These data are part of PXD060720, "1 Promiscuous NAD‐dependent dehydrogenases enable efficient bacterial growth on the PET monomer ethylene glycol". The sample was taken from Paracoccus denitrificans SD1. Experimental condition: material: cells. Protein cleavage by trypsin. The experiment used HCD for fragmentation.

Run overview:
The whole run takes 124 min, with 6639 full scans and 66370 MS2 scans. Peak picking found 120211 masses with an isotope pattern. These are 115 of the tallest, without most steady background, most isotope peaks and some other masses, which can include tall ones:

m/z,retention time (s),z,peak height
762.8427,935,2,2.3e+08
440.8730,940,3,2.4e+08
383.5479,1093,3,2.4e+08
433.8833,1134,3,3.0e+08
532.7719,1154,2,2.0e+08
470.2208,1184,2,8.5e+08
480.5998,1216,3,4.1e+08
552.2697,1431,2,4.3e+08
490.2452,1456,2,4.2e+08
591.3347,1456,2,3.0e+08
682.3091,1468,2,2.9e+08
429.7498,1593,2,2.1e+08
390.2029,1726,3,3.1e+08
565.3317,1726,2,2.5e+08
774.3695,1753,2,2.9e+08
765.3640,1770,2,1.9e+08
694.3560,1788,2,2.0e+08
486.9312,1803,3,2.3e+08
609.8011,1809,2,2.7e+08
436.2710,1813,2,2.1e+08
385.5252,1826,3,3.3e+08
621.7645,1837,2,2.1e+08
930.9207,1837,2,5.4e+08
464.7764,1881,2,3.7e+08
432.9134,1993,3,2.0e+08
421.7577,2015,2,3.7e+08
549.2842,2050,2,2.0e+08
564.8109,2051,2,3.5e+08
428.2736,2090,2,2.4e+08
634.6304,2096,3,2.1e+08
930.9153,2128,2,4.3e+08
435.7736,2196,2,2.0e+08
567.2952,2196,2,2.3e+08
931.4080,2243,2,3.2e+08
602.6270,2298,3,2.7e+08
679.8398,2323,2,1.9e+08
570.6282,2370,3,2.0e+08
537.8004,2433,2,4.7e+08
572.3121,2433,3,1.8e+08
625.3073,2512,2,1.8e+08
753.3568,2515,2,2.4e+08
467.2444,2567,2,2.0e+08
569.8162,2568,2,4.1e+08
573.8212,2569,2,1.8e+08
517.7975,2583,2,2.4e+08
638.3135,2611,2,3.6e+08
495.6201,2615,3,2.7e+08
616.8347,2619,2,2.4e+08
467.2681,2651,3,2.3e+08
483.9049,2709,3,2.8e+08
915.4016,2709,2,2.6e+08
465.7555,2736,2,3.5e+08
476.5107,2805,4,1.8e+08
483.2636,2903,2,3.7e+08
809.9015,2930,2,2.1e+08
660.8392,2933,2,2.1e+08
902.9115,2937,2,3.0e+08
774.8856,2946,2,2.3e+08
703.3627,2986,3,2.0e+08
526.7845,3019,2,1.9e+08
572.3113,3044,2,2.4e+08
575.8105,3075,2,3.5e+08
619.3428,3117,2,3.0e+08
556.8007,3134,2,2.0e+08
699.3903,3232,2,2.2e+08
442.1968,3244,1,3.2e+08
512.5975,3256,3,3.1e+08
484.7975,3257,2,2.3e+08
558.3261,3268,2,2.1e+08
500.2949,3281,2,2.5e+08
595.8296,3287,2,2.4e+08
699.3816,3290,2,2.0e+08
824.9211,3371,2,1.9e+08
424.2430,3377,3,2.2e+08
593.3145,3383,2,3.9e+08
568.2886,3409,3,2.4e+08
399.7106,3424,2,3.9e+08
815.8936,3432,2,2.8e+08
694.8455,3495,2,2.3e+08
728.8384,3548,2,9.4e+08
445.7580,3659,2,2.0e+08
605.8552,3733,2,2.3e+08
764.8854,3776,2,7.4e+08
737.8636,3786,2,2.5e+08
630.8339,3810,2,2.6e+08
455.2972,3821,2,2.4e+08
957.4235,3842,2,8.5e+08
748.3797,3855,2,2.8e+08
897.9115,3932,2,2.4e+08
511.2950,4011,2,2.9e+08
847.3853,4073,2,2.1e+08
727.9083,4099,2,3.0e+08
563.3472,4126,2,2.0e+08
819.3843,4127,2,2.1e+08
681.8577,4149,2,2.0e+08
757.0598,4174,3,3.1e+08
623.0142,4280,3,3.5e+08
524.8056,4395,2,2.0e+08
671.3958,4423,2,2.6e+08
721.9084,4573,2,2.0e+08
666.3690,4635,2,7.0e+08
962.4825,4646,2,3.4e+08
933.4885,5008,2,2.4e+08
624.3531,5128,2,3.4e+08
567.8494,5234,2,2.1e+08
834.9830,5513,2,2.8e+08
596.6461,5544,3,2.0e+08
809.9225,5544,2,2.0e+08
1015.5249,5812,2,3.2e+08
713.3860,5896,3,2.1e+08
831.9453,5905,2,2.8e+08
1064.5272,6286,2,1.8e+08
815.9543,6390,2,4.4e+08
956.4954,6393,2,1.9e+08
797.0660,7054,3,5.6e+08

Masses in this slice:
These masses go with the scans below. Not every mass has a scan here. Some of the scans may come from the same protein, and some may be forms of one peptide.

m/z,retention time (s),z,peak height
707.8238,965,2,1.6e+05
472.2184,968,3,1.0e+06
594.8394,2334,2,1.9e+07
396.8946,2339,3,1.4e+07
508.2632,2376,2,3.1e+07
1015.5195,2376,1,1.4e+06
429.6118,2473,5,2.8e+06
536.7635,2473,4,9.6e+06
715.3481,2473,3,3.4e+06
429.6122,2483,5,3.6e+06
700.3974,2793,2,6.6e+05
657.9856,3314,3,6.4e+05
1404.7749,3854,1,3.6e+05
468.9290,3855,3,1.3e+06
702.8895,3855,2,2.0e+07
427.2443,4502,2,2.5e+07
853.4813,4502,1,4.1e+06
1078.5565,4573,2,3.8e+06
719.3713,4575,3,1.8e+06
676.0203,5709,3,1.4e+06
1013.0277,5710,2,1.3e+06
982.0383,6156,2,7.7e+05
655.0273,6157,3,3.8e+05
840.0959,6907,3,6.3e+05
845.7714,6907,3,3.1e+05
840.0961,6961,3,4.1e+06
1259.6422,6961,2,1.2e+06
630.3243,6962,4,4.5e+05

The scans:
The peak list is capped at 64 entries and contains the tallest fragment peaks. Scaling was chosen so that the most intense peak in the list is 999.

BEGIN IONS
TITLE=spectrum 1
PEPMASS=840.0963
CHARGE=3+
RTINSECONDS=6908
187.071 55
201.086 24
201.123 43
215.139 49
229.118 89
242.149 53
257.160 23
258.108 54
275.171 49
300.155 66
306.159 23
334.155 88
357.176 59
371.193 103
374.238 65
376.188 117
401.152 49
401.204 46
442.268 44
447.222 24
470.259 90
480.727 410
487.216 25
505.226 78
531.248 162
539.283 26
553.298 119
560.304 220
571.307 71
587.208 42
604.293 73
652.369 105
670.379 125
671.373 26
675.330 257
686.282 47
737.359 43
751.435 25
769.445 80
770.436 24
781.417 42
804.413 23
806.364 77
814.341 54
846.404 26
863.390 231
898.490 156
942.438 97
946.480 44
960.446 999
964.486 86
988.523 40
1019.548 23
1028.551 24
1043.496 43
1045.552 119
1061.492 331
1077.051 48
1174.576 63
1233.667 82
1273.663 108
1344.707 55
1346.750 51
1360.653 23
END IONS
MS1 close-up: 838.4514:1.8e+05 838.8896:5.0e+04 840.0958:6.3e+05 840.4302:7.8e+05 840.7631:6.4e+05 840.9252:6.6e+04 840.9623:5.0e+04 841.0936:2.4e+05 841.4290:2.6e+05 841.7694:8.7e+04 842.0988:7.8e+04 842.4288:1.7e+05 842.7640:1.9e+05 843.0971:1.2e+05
Ranked matches:
* LGAEVTVVEFLDAITPGMDGEVQK (0.99)
Fragment ions:
y2: 275.171
y3: 374.238
y5: 560.304
y6: 675.330
y7: 806.364
y8: 863.390
y9: 960.446
y9^2: 480.727
y10: 1061.492
y10^2: 531.248
y11: 1174.576
y13: 1360.653
y14^2: 737.359
b3: 242.149
b4: 371.193
b5: 470.259
b6: 571.307
b7: 670.379
b8: 769.445
b9: 898.490
b10: 1045.552
b12: 1273.663
b13: 1344.707
y2-H2O: 257.160
y9-H2O: 942.438
b6-H2O: 553.298
b7-H2O: 652.369
b8-H2O: 751.435
a5: 442.268
internal-DA: 187.071
internal-AE: 201.086
internal-VT: 201.123
internal-IT: 215.139
internal-EV: 229.118
internal-GAE: 258.108
internal-AEV: 300.155
internal-EVQ: 357.176
internal-VEF: 376.188
internal-AEVT: 401.204
internal-FLDA: 447.222
internal-EFLD: 505.226

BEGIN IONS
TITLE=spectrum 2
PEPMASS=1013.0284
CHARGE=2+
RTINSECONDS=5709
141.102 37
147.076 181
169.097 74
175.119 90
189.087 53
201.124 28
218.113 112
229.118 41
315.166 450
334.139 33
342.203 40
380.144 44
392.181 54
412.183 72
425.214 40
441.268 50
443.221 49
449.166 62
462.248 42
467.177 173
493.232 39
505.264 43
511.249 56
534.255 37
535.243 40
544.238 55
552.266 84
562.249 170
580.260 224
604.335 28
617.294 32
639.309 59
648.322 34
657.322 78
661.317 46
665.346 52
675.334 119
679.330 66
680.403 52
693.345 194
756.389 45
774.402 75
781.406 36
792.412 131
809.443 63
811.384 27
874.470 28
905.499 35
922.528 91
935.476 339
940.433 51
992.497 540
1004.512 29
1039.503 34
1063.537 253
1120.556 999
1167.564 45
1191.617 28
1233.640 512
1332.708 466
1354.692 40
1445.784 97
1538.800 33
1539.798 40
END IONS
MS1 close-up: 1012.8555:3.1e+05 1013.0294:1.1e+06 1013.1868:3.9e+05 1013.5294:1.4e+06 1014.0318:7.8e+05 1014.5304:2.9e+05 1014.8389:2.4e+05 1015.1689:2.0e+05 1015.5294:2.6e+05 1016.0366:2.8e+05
Ranked matches:
* STYDLIVIGAGPGGYVCAIR (0.90)
Fragment ions:
y1: 175.119
y4: 462.248
y7: 781.406
y9: 935.476
y10: 992.497
y11: 1063.537
y12: 1120.556
y13: 1233.640
y14: 1332.708
y15: 1445.784
b2: 189.087
b4: 467.177
b5: 580.260
b6: 693.345
b7: 792.412
b8: 905.499
y12-NH3^2: 552.266
b3-H2O: 334.139
b4-H2O: 449.166
b5-H2O: 562.249
b6-H2O: 675.334
b7-H2O: 774.402
a6: 665.346
prec-NH3^2: 1004.512
internal-DL-CO: 201.124
internal-DL: 229.118
internal-DLI: 342.203
internal-TYD: 380.144
internal-YDL: 392.181
internal-DLIV: 441.268
internal-TYDL: 493.232
internal-YDLI: 505.264

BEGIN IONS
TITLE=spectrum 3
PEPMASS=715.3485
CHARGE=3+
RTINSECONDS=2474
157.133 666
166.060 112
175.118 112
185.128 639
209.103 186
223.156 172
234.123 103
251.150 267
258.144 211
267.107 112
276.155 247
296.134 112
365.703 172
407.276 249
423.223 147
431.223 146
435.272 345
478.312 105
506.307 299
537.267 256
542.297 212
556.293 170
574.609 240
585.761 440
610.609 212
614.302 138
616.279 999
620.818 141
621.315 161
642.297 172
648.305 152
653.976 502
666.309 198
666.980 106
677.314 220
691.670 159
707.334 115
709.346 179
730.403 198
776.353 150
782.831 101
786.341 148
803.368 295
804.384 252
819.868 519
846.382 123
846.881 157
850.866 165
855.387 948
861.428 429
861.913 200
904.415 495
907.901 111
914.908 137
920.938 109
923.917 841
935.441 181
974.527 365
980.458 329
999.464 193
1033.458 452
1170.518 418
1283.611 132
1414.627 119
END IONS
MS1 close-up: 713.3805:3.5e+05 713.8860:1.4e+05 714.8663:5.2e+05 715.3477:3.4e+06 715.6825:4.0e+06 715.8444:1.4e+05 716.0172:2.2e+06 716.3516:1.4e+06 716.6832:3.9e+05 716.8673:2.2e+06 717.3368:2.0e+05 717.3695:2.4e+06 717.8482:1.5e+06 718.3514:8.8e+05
Ranked matches:
* ALLHASHMLHETHENFEK (0.99)
Fragment ions:
y2: 276.155
y3: 423.223
y4: 537.267
y5: 666.309
y6: 803.368
y7: 904.415
y8: 1033.458
y9: 1170.518
y9^2: 585.761
y10: 1283.611
y10^2: 642.297
y12^2: 776.353
y13^2: 819.868
y14^2: 855.387
y15^2: 923.917
y15^3: 616.279
y16^2: 980.458
y16^3: 653.976
y17^3: 691.670
b2: 185.128
b4: 435.272
b5: 506.307
b7: 730.403
b7^2: 365.703
b8^2: 431.223
b9: 974.527
b10^2: 556.293
b11^2: 620.818
b14^2: 804.384
b17^2: 999.464
y2-H2O: 258.144
y6-NH3: 786.341
y14-H2O^2: 846.382
y14-NH3^2: 846.881
y15-H2O^2: 914.908
a2: 157.133
a4: 407.276
a5: 478.312
prec-H2O^3: 709.346
internal-HA: 209.103
internal-LH-CO: 223.156
internal-LH: 251.150
internal-HE: 267.107
internal-HAS: 296.134
b11^2 13C: 621.315

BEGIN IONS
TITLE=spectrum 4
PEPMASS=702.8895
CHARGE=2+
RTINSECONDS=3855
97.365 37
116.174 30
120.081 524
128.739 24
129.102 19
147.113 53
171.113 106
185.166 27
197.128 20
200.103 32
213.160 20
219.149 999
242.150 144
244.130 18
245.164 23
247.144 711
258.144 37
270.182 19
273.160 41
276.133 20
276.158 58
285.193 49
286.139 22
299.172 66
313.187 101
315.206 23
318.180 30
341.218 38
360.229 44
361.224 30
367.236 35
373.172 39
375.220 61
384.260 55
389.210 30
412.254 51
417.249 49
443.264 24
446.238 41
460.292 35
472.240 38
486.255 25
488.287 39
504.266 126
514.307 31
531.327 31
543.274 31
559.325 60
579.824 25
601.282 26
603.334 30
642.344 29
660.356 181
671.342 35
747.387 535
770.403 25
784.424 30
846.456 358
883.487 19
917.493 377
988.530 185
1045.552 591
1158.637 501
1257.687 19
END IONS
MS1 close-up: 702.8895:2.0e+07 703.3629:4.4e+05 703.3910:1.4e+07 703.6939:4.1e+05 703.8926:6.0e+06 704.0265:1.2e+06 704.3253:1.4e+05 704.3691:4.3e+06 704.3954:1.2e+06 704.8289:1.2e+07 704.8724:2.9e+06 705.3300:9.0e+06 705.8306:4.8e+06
Ranked matches:
* FVLGAAVSGVEVEK (0.99)
Fragment ions:
y1: 147.113
y2: 276.158
y3: 375.220
y4: 504.266
y5: 603.334
y6: 660.356
y7: 747.387
y8: 846.456
y9: 917.493
y10: 988.530
y11: 1045.552
y12: 1158.637
y12^2: 579.824
b2: 247.144
b3: 360.229
b4: 417.249
b5: 488.287
b6: 559.325
y1-H2O: 129.102
y2-H2O: 258.144
y4-H2O: 486.255
y6-H2O: 642.344
a2: 219.149
a5: 460.292
a6: 531.327
internal-LG: 171.113
internal-VL-CO: 185.166
internal-GAA: 200.103
internal-VL: 213.160
internal-LGA: 242.150
internal-VSG: 244.130
internal-VLG: 270.182
internal-GVE: 286.139
internal-GAAV: 299.172
internal-LGAA: 313.187
internal-VLGA: 341.218
internal-SGVE: 373.172
F immonium: 120.081

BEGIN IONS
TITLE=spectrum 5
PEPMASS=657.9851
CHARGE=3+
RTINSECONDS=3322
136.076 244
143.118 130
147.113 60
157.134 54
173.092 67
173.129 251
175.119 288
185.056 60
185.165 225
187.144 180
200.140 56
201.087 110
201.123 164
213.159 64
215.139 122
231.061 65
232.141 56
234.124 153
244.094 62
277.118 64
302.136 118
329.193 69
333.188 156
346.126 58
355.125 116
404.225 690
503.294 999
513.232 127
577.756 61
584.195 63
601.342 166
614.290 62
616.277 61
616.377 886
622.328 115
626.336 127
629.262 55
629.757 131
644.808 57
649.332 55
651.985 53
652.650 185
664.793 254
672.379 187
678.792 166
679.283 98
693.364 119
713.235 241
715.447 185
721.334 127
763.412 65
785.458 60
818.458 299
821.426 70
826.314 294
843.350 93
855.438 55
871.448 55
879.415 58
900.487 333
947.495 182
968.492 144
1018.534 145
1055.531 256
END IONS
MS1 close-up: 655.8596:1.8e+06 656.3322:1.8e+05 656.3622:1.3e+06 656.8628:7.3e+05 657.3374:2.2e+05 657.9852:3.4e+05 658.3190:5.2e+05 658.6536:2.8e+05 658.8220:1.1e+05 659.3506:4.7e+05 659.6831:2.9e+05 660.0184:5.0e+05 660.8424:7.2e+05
Ranked matches:
* DDSEHEIKAECVLVATGR (0.90)
Fragment ions:
y1: 175.119
y2: 232.141
y3: 333.188
y4: 404.225
y5: 503.294
y6: 616.377
y7: 715.447
y8: 818.458
y9: 947.495
y10: 1018.534
y14^2: 763.412
y16^2: 871.448
b2: 231.061
b5: 584.195
b6: 713.235
b7: 826.314
b9^2: 513.232
b10^2: 577.756
b11^2: 629.262
b12^2: 678.792
prec-H2O^3: 651.985
internal-AT: 173.092
internal-VL-CO: 185.165
internal-KA: 200.140
internal-AE: 201.087
internal-VL: 213.159

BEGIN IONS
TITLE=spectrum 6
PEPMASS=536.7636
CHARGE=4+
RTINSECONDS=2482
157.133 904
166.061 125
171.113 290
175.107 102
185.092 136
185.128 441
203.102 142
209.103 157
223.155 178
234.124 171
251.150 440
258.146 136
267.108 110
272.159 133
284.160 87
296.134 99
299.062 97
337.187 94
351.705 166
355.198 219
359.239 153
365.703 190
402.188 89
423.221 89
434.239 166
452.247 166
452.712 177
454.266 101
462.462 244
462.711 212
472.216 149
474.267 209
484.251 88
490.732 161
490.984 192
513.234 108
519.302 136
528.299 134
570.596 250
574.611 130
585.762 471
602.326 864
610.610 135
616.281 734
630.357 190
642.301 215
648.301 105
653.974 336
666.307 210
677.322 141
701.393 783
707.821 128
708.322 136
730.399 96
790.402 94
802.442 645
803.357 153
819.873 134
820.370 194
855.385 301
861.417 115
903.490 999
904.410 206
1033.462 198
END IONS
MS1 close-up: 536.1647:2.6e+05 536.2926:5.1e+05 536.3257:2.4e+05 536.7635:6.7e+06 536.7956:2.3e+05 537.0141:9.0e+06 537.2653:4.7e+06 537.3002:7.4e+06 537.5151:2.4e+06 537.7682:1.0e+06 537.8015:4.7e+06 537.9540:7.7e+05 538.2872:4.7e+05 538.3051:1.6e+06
Same neutral mass as scan 3, at another charge and at about the same time. Shared peaks include that scan's y7, y8, y9^2, y10^2, y13^2, y14^2, y15^3 and y16^3.
Ranked matches:
* ALLHASHMLHETHENFEK (0.99)
Fragment ions:
y3: 423.221
y5: 666.307
y6: 803.357
y6^2: 402.188
y7: 904.410
y7^2: 452.712
y8: 1033.462
y9^2: 585.762
y10^2: 642.301
y11^2: 707.821
y11^3: 472.216
y13^2: 819.873
y14^2: 855.385
y14^3: 570.596
y15^3: 616.281
y15^4: 462.462
y16^3: 653.974
y16^4: 490.732
b2: 185.128
b7: 730.399
b7^2: 365.703
b15^2: 861.417
b15^3: 574.611
y2-H2O: 258.146
y5-H2O: 648.301
a2: 157.133
internal-HAS: 296.134
y15^4 13C: 462.711
y16^4 13C: 490.984
y11^2 13C: 708.322
y13^2 13C: 820.370
Looks chimeric with: GITTVQDALR, charge 2, m/z 537.30; its peaks: b2 171.113, b3 272.159, y3 359.239, y4 474.267, y5 602.326, y6 701.393, y7 802.442, y8 903.490

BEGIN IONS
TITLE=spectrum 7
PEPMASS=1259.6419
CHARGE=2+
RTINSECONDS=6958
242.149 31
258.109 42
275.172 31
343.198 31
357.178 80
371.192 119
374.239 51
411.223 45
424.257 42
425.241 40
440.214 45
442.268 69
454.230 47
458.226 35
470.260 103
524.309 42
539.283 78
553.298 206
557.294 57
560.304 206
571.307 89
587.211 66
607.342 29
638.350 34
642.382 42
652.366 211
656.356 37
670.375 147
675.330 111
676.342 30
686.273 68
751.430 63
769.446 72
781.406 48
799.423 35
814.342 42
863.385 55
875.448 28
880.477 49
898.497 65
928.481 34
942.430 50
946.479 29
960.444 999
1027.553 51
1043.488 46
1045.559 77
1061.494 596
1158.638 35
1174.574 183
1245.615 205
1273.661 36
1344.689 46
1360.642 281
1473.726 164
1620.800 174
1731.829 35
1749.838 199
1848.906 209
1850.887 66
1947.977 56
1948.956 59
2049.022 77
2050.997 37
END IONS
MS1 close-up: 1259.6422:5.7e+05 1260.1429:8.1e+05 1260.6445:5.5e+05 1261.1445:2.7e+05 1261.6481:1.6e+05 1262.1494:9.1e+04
The same neutral mass as scan 1, at another charge. Shared peaks include scan 1's y3, y5, y6, y8, y9, y10, y11 and y13.
Ranked matches:
* LGAEVTVVEFLDAITPGMDGEVQK (0.99)
Fragment ions:
y2: 275.172
y3: 374.239
y5: 560.304
y6: 675.330
y8: 863.385
y9: 960.444
y10: 1061.494
y11: 1174.574
y12: 1245.615
y13: 1360.642
y14: 1473.726
y15: 1620.800
y16: 1749.838
y17: 1848.906
y18: 1947.977
y19: 2049.022
b3: 242.149
b4: 371.192
b5: 470.260
b6: 571.307
b7: 670.375
b8: 769.446
b9: 898.497
b10: 1045.559
b11: 1158.638
b12: 1273.661
b13: 1344.689
y9-H2O: 942.430
y10-H2O: 1043.488
y16-H2O: 1731.829
b6-H2O: 553.298
b7-H2O: 652.366
b8-H2O: 751.430
b9-H2O: 880.477
b10-H2O: 1027.553
a4: 343.198
a5: 442.268
a7: 642.382
internal-GAE: 258.109
internal-EVQ: 357.178
internal-PGMDGE: 587.211

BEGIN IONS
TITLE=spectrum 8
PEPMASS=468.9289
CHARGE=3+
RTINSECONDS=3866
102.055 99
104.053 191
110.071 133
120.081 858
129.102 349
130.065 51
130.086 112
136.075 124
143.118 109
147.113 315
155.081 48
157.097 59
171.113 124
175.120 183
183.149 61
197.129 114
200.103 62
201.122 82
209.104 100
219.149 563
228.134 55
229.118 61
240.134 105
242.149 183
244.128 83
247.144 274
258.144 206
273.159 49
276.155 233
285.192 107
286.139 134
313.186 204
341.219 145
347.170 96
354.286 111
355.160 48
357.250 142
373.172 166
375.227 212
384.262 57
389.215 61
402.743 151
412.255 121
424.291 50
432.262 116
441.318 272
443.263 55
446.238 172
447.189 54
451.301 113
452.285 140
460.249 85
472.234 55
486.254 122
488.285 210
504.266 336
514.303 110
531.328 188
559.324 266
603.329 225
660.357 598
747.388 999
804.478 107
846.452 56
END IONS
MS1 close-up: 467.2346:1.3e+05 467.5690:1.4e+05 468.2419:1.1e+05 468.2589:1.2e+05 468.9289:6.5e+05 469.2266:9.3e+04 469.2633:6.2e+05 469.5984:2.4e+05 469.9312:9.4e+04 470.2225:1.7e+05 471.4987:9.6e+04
The same neutral mass as scan 4, at another charge and at about the same time. Shared peaks include scan 4's y1, y2, y3, y4, y5, y6, y7 and y8.
Ranked matches:
* FVLGAAVSGVEVEK (0.99)
Fragment ions:
y1: 147.113
y2: 276.155
y3: 375.227
y4: 504.266
y5: 603.329
y6: 660.357
y7: 747.388
y8: 846.452
b2: 247.144
b5: 488.285
b6: 559.324
y1-H2O: 129.102
y1-NH3: 130.086
y2-H2O: 258.144
y4-H2O: 486.254
a2: 219.149
a6: 531.328
internal-LG-CO: 143.118
internal-GV: 157.097
internal-LG: 171.113
internal-GAA: 200.103
internal-VE-CO: 201.122
internal-VE: 229.118
internal-LGA: 242.149
internal-VSG: 244.128
internal-GVE: 286.139
internal-LGAA: 313.186
internal-VLGA: 341.219
internal-SGVE: 373.172
E immonium: 102.055
F immonium: 120.081

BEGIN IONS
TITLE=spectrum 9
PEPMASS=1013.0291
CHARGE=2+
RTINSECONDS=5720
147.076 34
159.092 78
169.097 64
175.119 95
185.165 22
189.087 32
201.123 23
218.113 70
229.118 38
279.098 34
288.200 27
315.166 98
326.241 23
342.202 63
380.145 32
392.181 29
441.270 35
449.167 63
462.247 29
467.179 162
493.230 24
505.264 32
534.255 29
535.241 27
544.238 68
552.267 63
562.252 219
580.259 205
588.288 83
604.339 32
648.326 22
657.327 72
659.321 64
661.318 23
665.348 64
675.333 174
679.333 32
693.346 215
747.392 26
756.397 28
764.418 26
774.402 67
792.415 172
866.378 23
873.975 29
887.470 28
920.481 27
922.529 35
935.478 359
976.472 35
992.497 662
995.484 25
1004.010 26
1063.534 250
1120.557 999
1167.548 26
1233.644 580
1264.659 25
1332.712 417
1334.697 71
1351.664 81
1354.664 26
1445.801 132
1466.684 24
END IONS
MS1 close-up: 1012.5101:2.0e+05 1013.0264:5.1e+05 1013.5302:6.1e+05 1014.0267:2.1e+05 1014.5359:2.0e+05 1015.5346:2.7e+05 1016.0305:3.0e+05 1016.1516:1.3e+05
Same precursor as scan 2 and at about the same time. Shared peaks include scan 2's y4, y9, y10, y11, y12, y13, y14 and y15.
Ranked matches:
* STYDLIVIGAGPGGYVCAIR (0.90)
Fragment ions:
y1: 175.119
y2: 288.200
y4: 462.247
y9: 935.478
y10: 992.497
y11: 1063.534
y12: 1120.557
y13: 1233.644
y14: 1332.712
y15: 1445.801
b2: 189.087
b4: 467.179
b5: 580.259
b6: 693.346
b7: 792.415
y12-NH3^2: 552.267
b4-H2O: 449.167
b5-H2O: 562.252
b6-H2O: 675.333
b7-H2O: 774.402
a6: 665.348
a7: 764.418
internal-DL-CO: 201.123
internal-DL: 229.118
internal-YD: 279.098
internal-LIV: 326.241
internal-DLI: 342.202
internal-TYD: 380.145
internal-YDL: 392.181
internal-DLIV: 441.270
internal-TYDL: 493.230
internal-YDLI: 505.264

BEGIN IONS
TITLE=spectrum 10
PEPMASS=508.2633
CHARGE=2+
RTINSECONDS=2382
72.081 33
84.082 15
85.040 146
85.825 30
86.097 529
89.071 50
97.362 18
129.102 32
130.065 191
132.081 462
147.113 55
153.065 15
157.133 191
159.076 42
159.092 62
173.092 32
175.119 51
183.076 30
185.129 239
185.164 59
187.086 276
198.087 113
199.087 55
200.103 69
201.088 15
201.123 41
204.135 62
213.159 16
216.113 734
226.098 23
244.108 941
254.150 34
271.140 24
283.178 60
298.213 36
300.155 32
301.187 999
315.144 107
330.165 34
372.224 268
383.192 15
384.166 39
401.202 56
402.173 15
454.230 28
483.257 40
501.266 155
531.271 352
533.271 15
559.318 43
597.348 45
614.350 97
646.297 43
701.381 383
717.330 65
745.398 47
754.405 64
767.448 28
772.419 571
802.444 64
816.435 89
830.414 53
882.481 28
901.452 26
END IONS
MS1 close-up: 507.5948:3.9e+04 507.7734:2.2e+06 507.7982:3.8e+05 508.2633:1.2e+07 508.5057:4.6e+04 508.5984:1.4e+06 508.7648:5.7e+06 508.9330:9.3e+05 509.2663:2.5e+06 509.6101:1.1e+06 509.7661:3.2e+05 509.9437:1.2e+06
Ranked matches:
* GWASIEAPGK (0.99)
Fragment ions:
y1: 147.113
y2: 204.135
y3: 301.187
y4: 372.224
y5: 501.266
y6: 614.350
y7: 701.381
y8: 772.419
b2: 244.108
b3: 315.144
b4: 402.173
y1-H2O: 129.102
y3-H2O: 283.178
y5-H2O: 483.257
y8-H2O: 754.405
b2-H2O: 226.098
b4-H2O: 384.166
a2: 216.113
internal-AS: 159.076
internal-EA-CO: 173.092
internal-EA-H2O: 183.076
internal-EA: 201.088
internal-SI: 201.123
internal-SIE: 330.165
internal-ASIE: 401.202
K-NH3 immonium: 84.082
L/I immonium: 86.097
W immonium: 159.092

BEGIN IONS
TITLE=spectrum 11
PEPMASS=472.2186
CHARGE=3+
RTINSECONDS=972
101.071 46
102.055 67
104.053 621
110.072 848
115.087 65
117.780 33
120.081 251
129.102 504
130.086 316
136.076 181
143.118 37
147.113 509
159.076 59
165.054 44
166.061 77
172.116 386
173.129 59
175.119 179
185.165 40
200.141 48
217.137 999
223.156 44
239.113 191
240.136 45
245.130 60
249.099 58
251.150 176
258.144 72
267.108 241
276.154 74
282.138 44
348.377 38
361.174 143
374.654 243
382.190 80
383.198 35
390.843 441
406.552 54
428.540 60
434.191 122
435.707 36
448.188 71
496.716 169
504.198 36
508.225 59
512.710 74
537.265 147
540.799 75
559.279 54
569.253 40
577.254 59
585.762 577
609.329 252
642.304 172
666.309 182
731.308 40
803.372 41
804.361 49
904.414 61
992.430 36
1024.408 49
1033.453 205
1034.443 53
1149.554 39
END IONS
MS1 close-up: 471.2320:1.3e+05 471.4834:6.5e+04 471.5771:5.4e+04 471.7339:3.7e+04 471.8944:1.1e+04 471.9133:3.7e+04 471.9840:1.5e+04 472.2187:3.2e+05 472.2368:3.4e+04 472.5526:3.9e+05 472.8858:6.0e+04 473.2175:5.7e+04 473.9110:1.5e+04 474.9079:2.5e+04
Compared with scan 3, this peptide measures about 729.39 Da lighter. Recurring here: that scan's y2, y4, y5, y6, y7, y8, y9^2 and y10^2. Shifted by that mass: scan 3's b9 to 245.130 (b2 here).
Ranked matches:
* MLHETHENFEK (0.99)
Fragment ions:
y1: 147.113
y2: 276.154
y4: 537.265
y5: 666.309
y6: 803.372
y7: 904.414
y8: 1033.453
y9^2: 585.762
y9^3: 390.843
y10^2: 642.304
y10^3: 428.540
b2: 245.130
b3: 382.190
b8: 992.430
b8^2: 496.716
y1-H2O: 129.102
y1-NH3: 130.086
y2-H2O: 258.144
y8-H2O^2: 508.225
y9-NH3^2: 577.254
a2: 217.137
internal-LH-CO: 223.156
internal-TH: 239.113
internal-HE-H2O: 249.099
internal-LH: 251.150
internal-HE: 267.108
E immonium: 102.055
M immonium: 104.053
H immonium: 110.072
F immonium: 120.081

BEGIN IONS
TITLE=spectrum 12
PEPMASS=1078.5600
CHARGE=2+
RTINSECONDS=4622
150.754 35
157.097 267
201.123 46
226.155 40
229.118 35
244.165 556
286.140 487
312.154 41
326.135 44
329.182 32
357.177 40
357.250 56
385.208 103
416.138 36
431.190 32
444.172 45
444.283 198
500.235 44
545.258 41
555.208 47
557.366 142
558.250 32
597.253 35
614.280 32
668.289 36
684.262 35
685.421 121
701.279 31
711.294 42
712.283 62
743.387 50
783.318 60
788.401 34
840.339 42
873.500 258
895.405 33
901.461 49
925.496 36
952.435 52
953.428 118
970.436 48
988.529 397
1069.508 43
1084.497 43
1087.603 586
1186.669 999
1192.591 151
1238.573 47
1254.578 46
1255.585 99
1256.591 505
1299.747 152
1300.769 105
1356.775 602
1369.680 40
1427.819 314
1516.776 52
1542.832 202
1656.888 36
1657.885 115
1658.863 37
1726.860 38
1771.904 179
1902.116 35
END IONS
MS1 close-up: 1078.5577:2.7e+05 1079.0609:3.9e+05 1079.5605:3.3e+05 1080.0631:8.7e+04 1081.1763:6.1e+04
Ranked matches:
* GVEVDNDAGIVVDSTGALSLPK (0.99)
Fragment ions:
y2: 244.165
y3: 357.250
y4: 444.283
y5: 557.366
y7: 685.421
y9: 873.500
y10: 988.529
y11: 1087.603
y12: 1186.669
y13: 1299.747
y14: 1356.775
y15: 1427.819
y16: 1542.832
y17: 1656.888
y18: 1771.904
b2: 157.097
b3: 286.140
b4: 385.208
b5: 500.235
b6: 614.280
b10: 970.436
b11: 1069.508
y2-H2O: 226.155
b6-NH3: 597.253
b7-H2O: 711.294
b7-NH3: 712.283
b8-NH3: 783.318
b9-NH3: 840.339
b10-H2O: 952.435
b10-NH3: 953.428
internal-LS: 201.123
internal-VE: 229.118
internal-GALS: 329.182
internal-DAGI: 357.177
internal-DNDA: 416.138
internal-VDND: 444.172

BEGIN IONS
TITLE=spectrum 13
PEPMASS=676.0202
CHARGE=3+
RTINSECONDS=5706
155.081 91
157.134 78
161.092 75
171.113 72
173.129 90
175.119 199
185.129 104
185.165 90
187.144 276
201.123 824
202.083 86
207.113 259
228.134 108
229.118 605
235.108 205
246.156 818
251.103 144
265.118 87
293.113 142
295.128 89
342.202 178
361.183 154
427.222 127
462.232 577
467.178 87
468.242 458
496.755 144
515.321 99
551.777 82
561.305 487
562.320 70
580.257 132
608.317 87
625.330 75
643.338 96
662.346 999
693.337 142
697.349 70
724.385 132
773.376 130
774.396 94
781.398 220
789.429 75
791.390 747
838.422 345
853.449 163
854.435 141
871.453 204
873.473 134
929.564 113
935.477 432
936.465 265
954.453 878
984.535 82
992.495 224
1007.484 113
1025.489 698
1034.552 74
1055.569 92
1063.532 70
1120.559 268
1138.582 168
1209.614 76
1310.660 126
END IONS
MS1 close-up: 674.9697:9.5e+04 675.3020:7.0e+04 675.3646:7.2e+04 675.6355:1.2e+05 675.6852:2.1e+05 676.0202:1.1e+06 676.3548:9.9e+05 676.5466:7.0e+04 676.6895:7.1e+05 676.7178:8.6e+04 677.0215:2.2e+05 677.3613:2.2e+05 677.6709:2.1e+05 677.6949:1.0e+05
Ranked matches:
* STYDLIVIGAGPGGYVCAIR picked at isotope +1 (0.90)
Fragment ions:
y1: 175.119
y6: 724.385
y7: 781.398
y8: 838.422
y9: 935.477
y9^2: 468.242
y10: 992.495
y10^2: 496.755
y11: 1063.532
y12: 1120.559
b4: 467.178
b5: 580.257
b6: 693.337
b7-H2O: 774.396
a2: 161.092
internal-DLI: 342.202

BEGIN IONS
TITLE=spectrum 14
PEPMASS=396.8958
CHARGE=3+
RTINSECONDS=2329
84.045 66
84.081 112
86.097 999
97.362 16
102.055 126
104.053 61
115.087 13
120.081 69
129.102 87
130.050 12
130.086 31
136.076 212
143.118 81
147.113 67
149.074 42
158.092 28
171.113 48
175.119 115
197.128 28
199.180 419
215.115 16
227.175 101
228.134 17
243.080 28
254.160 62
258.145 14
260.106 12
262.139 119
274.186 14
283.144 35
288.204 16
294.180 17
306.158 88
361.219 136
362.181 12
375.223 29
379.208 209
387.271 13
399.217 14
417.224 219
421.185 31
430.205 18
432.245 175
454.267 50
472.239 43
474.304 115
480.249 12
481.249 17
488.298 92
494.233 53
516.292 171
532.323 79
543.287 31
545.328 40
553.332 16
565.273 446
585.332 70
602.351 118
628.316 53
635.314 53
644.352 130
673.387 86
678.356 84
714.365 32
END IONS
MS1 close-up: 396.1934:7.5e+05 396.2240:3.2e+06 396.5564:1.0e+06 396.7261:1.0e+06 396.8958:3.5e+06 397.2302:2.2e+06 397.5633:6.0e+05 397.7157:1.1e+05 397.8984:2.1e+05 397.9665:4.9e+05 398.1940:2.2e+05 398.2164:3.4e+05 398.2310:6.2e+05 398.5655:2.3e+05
Ranked matches:
* RPYVAGLGLDK (0.99)
Fragment ions:
y1: 147.113
y2: 262.139
y3: 375.223
y4: 432.245
y5: 545.328
y6: 602.351
y7: 673.387
b2: 254.160
b3: 417.224
b4: 516.292
b6: 644.352
y1-H2O: 129.102
y1-NH3: 130.086
b3-H2O: 399.217
a4: 488.298
internal-VA-CO: 143.118
internal-VA: 171.113
internal-VAG: 228.134
K-NH3 immonium: 84.081
L/I immonium: 86.097
Y immonium: 136.076
Looks chimeric with: LIADFGR, charge 2, m/z 396.22; its peaks: y1 175.119, b2 227.175, y3 379.208, y4 494.233, y5 565.273, y6 678.356

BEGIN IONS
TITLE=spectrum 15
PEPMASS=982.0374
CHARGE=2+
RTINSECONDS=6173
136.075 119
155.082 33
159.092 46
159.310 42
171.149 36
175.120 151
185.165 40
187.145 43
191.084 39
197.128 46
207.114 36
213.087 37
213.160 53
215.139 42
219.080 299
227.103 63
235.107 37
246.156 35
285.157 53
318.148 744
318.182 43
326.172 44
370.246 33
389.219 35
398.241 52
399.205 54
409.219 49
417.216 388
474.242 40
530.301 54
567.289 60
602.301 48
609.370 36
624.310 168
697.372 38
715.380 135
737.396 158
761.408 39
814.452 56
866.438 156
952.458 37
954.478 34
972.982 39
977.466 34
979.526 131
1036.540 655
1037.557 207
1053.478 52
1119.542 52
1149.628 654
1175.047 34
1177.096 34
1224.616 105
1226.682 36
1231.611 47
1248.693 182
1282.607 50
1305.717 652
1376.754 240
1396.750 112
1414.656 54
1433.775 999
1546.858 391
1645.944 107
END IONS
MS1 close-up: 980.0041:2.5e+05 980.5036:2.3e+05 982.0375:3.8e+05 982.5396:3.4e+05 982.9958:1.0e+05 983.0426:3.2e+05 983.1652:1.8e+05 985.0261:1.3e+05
Ranked matches:
* SMVVIGAGVIGLELGSAYAR (0.99)
Fragment ions:
y1: 175.120
y2: 246.156
y3: 409.219
y5: 567.289
y6: 624.310
y7: 737.396
y8: 866.438
y9: 979.526
y10: 1036.540
y11: 1149.628
y12: 1248.693
y13: 1305.717
y14: 1376.754
y15: 1433.775
y16: 1546.858
b2: 219.080
b3: 318.148
b4: 417.216
b5: 530.301
b8: 715.380
b9: 814.452
b13: 1226.682
b4-H2O: 399.205
b8-H2O: 697.372
a2: 191.084
a4: 389.219
internal-VI-CO: 185.165
internal-AY-CO: 207.114
internal-VI: 213.160
internal-AY: 235.107
internal-GAGV: 285.157
Y immonium: 136.075

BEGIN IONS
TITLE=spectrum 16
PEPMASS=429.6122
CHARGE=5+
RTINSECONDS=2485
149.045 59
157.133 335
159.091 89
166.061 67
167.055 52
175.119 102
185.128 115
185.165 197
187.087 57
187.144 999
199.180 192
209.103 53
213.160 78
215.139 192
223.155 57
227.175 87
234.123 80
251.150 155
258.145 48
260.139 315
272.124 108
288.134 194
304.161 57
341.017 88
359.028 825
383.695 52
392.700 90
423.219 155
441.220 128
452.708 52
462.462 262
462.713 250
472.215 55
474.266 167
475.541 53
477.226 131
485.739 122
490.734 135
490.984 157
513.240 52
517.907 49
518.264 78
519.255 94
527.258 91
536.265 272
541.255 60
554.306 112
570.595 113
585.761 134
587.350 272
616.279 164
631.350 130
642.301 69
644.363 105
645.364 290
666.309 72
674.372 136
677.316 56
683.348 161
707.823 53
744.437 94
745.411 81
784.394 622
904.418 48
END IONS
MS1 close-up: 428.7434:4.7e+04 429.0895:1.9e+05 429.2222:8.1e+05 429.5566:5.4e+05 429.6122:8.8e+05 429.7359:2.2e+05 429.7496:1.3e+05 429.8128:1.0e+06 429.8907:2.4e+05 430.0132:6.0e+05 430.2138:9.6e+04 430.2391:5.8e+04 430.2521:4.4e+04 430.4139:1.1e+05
Same neutral mass as scan 6, in a different charge state and at about the same time. Recurring here: that scan's y7, y7^2, y9^2, y10^2, y11^2, y11^3, y14^3 and y15^3.
Ranked matches:
* ALLHASHMLHETHENFEK (0.99)
Fragment ions:
y3: 423.219
y5: 666.309
y7: 904.418
y7^2: 452.708
y9^2: 585.761
y10^2: 642.301
y11^2: 707.823
y11^3: 472.215
y12^3: 517.907
y14^3: 570.595
y15^3: 616.279
b2: 185.128
y2-H2O: 258.145
y4-H2O: 519.255
a2: 157.133
Looks chimeric with: TLTWTELHER, charge 3, m/z 429.22; its peaks: y1 175.119, b2 215.139, y2 304.161, y3 441.220, y4 554.306, y5 683.348, y6 784.394

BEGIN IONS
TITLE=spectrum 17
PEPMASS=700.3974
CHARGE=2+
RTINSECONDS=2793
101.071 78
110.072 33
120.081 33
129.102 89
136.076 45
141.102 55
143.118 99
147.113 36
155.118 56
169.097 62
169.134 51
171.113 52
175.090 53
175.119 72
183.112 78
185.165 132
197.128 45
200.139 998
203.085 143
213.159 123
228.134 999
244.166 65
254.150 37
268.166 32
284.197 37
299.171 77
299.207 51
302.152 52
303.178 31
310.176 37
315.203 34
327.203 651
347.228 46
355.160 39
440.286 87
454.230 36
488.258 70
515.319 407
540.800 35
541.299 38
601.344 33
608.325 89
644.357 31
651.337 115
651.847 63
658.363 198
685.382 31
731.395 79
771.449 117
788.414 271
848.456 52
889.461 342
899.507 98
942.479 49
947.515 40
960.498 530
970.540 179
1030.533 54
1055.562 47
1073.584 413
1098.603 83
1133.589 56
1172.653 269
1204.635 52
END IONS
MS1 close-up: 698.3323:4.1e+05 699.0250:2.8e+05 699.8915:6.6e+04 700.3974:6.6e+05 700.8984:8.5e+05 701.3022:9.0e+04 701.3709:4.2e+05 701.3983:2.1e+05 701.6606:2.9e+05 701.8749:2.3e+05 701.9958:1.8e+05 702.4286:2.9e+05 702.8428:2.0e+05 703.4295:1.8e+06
Ranked matches:
* NIVIATGSEPASLK (0.90)
Fragment ions:
y1: 147.113
y3: 347.228
y5: 515.319
y6: 644.357
y7: 731.395
y8: 788.414
y9: 889.461
y10: 960.498
y11: 1073.584
y12: 1172.653
b2: 228.134
b3: 327.203
b4: 440.286
y1-H2O: 129.102
b3-NH3: 310.176
a2: 200.139
a3: 299.207
internal-PA-CO: 141.102
internal-PA: 169.097
internal-IV-CO: 185.165
internal-IV: 213.159
internal-VIA: 284.197
Looks chimeric with: VPAGEVYAAVEAPK, charge 2, m/z 700.87; its peaks: b2 197.128, y2 244.166, b3 268.166, y3 315.203, b5 454.230, y8 848.456, y9 947.515, y11 1133.589

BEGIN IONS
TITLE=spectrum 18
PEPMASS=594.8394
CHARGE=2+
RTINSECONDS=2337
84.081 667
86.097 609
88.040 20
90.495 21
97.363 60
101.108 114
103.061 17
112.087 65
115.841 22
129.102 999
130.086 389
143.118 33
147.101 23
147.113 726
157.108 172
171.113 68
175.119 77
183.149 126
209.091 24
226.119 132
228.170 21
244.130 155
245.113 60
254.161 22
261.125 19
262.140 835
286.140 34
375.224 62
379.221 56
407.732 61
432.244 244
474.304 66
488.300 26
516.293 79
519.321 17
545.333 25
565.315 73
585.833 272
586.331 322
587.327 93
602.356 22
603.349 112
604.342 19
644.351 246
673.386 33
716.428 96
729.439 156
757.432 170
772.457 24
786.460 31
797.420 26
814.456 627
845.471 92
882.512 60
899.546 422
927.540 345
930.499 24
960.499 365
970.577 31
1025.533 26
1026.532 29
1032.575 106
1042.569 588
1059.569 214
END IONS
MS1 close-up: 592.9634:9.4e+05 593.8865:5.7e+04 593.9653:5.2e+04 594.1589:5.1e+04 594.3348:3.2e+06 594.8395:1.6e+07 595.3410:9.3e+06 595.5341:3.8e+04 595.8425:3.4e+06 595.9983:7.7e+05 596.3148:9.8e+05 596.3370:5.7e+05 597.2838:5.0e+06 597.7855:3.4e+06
The same neutral mass as scan 14, in a different charge state and at about the same time. Recurring here: scan 14's b6, y1, y2, y3, y4, y5, y6 and y7.
Ranked matches:
* RPYVAGLGLDK (0.99)
Fragment ions:
y1: 147.113
y2: 262.140
y3: 375.224
y4: 432.244
y5: 545.333
y6: 602.356
y7: 673.386
y8: 772.457
y10: 1032.575
b2: 254.161
b4: 516.293
b5: 587.327
b6: 644.351
b7: 757.432
b7^2: 379.221
b8: 814.456
b8^2: 407.732
b9: 927.540
b10: 1042.569
y1-H2O: 129.102
y1-NH3: 130.086
y2-H2O: 244.130
y2-NH3: 245.113
b10-NH3: 1025.533
a4: 488.300
a7: 729.439
a8: 786.460
a9: 899.546
prec-H2O^2: 585.833
prec-NH3^2: 586.331
internal-VA-CO: 143.118
internal-VA: 171.113
internal-PY: 261.125
internal-GLD: 286.140
K-NH3 immonium: 84.081
L/I immonium: 86.097
D immonium: 88.040
K immonium: 101.108
R-NH3 immonium: 112.087
b10-NH3 13C: 1026.532

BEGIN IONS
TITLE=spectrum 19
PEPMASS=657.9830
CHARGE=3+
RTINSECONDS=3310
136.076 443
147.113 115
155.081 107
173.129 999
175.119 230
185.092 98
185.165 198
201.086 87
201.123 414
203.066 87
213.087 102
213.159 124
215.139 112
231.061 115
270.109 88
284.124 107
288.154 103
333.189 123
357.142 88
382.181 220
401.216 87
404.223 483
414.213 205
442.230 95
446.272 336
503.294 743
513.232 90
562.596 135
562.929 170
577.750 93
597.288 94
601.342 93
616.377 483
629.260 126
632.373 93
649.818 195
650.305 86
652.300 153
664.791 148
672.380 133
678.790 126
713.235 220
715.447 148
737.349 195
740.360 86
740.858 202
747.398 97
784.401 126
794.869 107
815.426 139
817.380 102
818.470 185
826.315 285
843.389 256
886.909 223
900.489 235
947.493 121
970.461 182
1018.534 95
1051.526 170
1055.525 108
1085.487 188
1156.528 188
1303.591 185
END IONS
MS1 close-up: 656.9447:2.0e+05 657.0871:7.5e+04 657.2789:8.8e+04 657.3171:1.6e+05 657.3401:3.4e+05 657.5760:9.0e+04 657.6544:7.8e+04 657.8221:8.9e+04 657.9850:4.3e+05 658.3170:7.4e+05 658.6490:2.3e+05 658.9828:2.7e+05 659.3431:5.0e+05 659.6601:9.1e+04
Same precursor as scan 5 and at about the same time. The peaks in common include that scan's y1, y3, y4, y5, y6, y7, y9 and y10.
Ranked matches:
* DDSEHEIKAECVLVATGR (0.90)
Fragment ions:
y1: 175.119
y3: 333.189
y4: 404.223
y5: 503.294
y6: 616.377
y7: 715.447
y9: 947.493
y10: 1018.534
b2: 231.061
b6: 713.235
b7: 826.315
b9^2: 513.232
b10^2: 577.750
b11^2: 629.260
b12^2: 678.790
y8-NH3^2: 401.216
a2: 203.066

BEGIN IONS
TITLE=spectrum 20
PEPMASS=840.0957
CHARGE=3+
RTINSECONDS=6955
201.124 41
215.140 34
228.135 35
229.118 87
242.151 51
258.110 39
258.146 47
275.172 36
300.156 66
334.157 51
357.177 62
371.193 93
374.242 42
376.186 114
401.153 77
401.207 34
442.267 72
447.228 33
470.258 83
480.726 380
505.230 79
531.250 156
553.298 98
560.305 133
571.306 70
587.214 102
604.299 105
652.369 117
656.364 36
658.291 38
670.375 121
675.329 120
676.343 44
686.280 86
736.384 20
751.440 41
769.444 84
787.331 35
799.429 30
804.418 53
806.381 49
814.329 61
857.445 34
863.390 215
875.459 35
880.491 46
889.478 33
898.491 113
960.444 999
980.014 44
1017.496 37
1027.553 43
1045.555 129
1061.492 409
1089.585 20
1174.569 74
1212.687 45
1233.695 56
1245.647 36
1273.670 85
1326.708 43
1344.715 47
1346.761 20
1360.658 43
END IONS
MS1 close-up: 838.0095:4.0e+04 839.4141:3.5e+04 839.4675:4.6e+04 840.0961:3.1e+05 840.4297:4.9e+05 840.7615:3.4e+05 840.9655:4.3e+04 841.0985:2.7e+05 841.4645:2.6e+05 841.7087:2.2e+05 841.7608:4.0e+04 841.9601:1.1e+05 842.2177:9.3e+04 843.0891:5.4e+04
The same precursor as scan 1. Shared peaks include scan 1's y7, y8, y9, y9^2, y10, y10^2, y11 and y13.
Ranked matches:
* LGAEVTVVEFLDAITPGMDGEVQK (0.99)
Fragment ions:
y2: 275.172
y3: 374.242
y5: 560.305
y6: 675.329
y7: 806.381
y8: 863.390
y9: 960.444
y9^2: 480.726
y10: 1061.492
y10^2: 531.250
y11: 1174.569
y13: 1360.658
b3: 242.151
b4: 371.193
b5: 470.258
b6: 571.306
b7: 670.375
b8: 769.444
b9: 898.491
b10: 1045.555
b12: 1273.670
b13: 1344.715
y2-NH3: 258.146
b6-H2O: 553.298
b7-H2O: 652.369
b8-H2O: 751.440
b9-H2O: 880.491
b10-H2O: 1027.553
b13-H2O: 1326.708
a5: 442.267
internal-VT: 201.124
internal-IT: 215.140
internal-VQ: 228.135
internal-EV: 229.118
internal-GAE: 258.110
internal-AEV: 300.156
internal-EVQ: 357.177
internal-VEF: 376.186
internal-EFLD: 505.230
internal-PGMDGE: 587.214

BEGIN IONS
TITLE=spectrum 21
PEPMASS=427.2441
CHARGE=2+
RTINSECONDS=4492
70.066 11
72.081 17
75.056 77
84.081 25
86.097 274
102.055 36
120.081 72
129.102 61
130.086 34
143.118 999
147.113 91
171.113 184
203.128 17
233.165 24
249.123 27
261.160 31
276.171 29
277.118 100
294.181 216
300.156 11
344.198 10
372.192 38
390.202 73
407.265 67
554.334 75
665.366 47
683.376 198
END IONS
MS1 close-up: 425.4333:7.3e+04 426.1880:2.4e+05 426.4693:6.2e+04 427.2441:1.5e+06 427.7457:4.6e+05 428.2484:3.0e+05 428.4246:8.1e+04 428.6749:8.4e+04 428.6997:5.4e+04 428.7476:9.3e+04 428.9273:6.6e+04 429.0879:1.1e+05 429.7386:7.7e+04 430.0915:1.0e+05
Ranked matches:
* GIEFLFK (0.99)
Fragment ions:
y1: 147.113
y2: 294.181
y3: 407.265
y4: 554.334
y5: 683.376
b2: 171.113
b3: 300.156
y1-H2O: 129.102
y1-NH3: 130.086
y2-H2O: 276.171
y5-H2O: 665.366
a2: 143.118
internal-FL-CO: 233.165
internal-EF-CO: 249.123
internal-FL: 261.160
internal-EF: 277.118
internal-IEF-H2O: 372.192
internal-IEF: 390.202
K-NH3 immonium: 84.081
L/I immonium: 86.097
E immonium: 102.055
F immonium: 120.081

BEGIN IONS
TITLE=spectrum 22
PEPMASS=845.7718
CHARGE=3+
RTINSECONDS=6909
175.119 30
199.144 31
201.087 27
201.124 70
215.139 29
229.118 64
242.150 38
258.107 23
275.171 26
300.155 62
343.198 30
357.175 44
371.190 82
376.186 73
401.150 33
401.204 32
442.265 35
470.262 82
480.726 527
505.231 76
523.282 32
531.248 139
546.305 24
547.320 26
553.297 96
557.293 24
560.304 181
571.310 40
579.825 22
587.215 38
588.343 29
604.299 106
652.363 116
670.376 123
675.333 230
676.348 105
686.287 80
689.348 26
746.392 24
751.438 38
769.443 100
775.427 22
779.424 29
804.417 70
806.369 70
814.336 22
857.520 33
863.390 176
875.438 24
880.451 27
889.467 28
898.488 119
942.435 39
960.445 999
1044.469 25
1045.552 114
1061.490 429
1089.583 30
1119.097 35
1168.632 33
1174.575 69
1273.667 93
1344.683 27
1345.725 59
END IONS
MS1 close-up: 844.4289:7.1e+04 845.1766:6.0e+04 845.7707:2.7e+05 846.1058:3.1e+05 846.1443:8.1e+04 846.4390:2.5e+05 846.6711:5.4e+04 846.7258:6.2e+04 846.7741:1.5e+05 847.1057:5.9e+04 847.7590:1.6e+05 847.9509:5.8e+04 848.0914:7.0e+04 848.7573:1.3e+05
Ranked matches:
* LGAEVTVVEFLDAITP[Oxidation]GMDGEVQK picked at isotope +1 (0.90)
Fragment ions:
y2: 275.171
y5: 560.304
y6: 675.333
y7: 806.369
y8: 863.390
b3: 242.150
b4: 371.190
b5: 470.262
b6: 571.310
b7: 670.376
b8: 769.443
b9: 898.488
b10: 1045.552
b12: 1273.667
b13: 1344.683
b6-H2O: 553.297
b7-H2O: 652.363
b8-H2O: 751.438
a4: 343.198
a5: 442.265
internal-GAE: 258.107
internal-AEV: 300.155
internal-EVQ: 357.175
internal-VEF: 376.186
internal-AEVT: 401.204
internal-EFLD: 505.231

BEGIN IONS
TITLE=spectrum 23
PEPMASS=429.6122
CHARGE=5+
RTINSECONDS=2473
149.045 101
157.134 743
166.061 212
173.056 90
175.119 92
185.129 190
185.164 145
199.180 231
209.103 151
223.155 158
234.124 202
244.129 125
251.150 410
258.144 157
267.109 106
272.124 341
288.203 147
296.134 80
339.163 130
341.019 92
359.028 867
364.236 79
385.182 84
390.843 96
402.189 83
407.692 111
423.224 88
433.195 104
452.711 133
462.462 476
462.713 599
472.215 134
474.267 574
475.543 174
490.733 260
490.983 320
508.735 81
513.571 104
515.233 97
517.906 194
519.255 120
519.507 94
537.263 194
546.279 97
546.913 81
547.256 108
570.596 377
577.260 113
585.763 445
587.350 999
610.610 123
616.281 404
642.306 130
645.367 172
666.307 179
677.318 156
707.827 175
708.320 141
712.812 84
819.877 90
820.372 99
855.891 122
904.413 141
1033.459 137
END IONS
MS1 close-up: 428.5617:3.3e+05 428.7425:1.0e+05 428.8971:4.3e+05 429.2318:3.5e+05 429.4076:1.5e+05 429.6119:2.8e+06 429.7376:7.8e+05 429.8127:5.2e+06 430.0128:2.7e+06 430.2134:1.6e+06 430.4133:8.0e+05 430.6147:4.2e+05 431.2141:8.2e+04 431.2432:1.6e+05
Same precursor as scan 16 and at about the same time. Recurring here: scan 16's y7^2, y9^2, y10^2, y11^2, y11^3, y12^3, y14^3 and y15^3.
Ranked matches:
* ALLHASHMLHETHENFEK (0.99)
Fragment ions:
y3: 423.224
y4: 537.263
y5: 666.307
y6^2: 402.189
y7: 904.413
y7^2: 452.711
y8: 1033.459
y9^2: 585.763
y9^3: 390.843
y10^2: 642.306
y11^2: 707.827
y11^3: 472.215
y12^3: 517.906
y13^2: 819.877
y13^3: 546.913
y14^3: 570.596
y15^3: 616.281
b2: 185.129
y2-H2O: 258.144
y4-H2O: 519.255
a2: 157.134
internal-HAS: 296.134
internal-LLH: 364.236
internal-HASH: 433.195
y13^2 13C: 820.372

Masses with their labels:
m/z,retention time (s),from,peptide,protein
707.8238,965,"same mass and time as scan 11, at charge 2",MLHETHENFEK,Dihydrolipoyl dehydrogenase (A1AZG9)
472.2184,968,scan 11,MLHETHENFEK,Dihydrolipoyl dehydrogenase (A1AZG9)
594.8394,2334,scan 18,RPYVAGLGLDK,Dihydrolipoyl dehydrogenase (A1AZG9)
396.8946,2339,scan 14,RPYVAGLGLDK,Dihydrolipoyl dehydrogenase (A1AZG9)
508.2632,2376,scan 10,GWASIEAPGK,Dihydrolipoyl dehydrogenase (A1AZG9)
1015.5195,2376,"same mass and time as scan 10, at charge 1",GWASIEAPGK,Dihydrolipoyl dehydrogenase (A1AZG9)
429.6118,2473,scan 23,ALLHASHMLHETHENFEK,Dihydrolipoyl dehydrogenase (A1AZG9)
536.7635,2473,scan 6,ALLHASHMLHETHENFEK,Dihydrolipoyl dehydrogenase (A1AZG9)
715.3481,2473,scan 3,ALLHASHMLHETHENFEK,Dihydrolipoyl dehydrogenase (A1AZG9)
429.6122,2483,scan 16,ALLHASHMLHETHENFEK,Dihydrolipoyl dehydrogenase (A1AZG9)
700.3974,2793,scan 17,NIVIATGSEPASLK,Dihydrolipoyl dehydrogenase (A1AZG9)
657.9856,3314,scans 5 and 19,DDSEHEIKAECVLVATGR,Dihydrolipoyl dehydrogenase (A1AZG9)
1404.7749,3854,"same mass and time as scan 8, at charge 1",FVLGAAVSGVEVEK,Dihydrolipoyl dehydrogenase (A1AZG9)
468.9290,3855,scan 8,FVLGAAVSGVEVEK,Dihydrolipoyl dehydrogenase (A1AZG9)
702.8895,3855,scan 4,FVLGAAVSGVEVEK,Dihydrolipoyl dehydrogenase (A1AZG9)
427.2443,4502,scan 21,GIEFLFK,Dihydrolipoyl dehydrogenase (A1AZG9)
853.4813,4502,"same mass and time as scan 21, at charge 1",GIEFLFK,Dihydrolipoyl dehydrogenase (A1AZG9)
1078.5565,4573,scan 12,GVEVDNDAGIVVDSTGALSLPK,Dihydrolipoyl dehydrogenase (A1AZG9)
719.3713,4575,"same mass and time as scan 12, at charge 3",GVEVDNDAGIVVDSTGALSLPK,Dihydrolipoyl dehydrogenase (A1AZG9)
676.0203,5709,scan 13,STYDLIVIGAGPGGYVCAIR picked at isotope +1,Dihydrolipoyl dehydrogenase (A1AZG9)
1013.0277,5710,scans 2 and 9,STYDLIVIGAGPGGYVCAIR,Dihydrolipoyl dehydrogenase (A1AZG9)
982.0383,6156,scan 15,SMVVIGAGVIGLELGSAYAR,Dihydrolipoyl dehydrogenase (A1AZG9)
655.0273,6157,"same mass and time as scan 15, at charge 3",SMVVIGAGVIGLELGSAYAR,Dihydrolipoyl dehydrogenase (A1AZG9)
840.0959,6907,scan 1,LGAEVTVVEFLDAITPGMDGEVQK,Dihydrolipoyl dehydrogenase (A1AZG9)
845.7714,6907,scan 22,LGAEVTVVEFLDAITP[Oxidation]GMDGEVQK picked at isotope +1,Dihydrolipoyl dehydrogenase (A1AZG9)
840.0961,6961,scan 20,LGAEVTVVEFLDAITPGMDGEVQK,Dihydrolipoyl dehydrogenase (A1AZG9)
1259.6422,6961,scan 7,LGAEVTVVEFLDAITPGMDGEVQK,Dihydrolipoyl dehydrogenase (A1AZG9)
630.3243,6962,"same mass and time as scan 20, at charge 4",LGAEVTVVEFLDAITPGMDGEVQK,Dihydrolipoyl dehydrogenase (A1AZG9)

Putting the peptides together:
- Scans 1, 2, 3, 4, 5, 6, 7, 8, 9, 10, 11, 12, 13, 14, 15, 16, 17, 18, 19, 20, 21, 22 and 23: 12 peptides of Dihydrolipoyl dehydrogenase (Pden_0551, A1AZG9). These scans cover residues 2-21, 52-69, 98-104, 113-122, 134-169, 173-216, 229-242 and 254-282 of its 464 residues.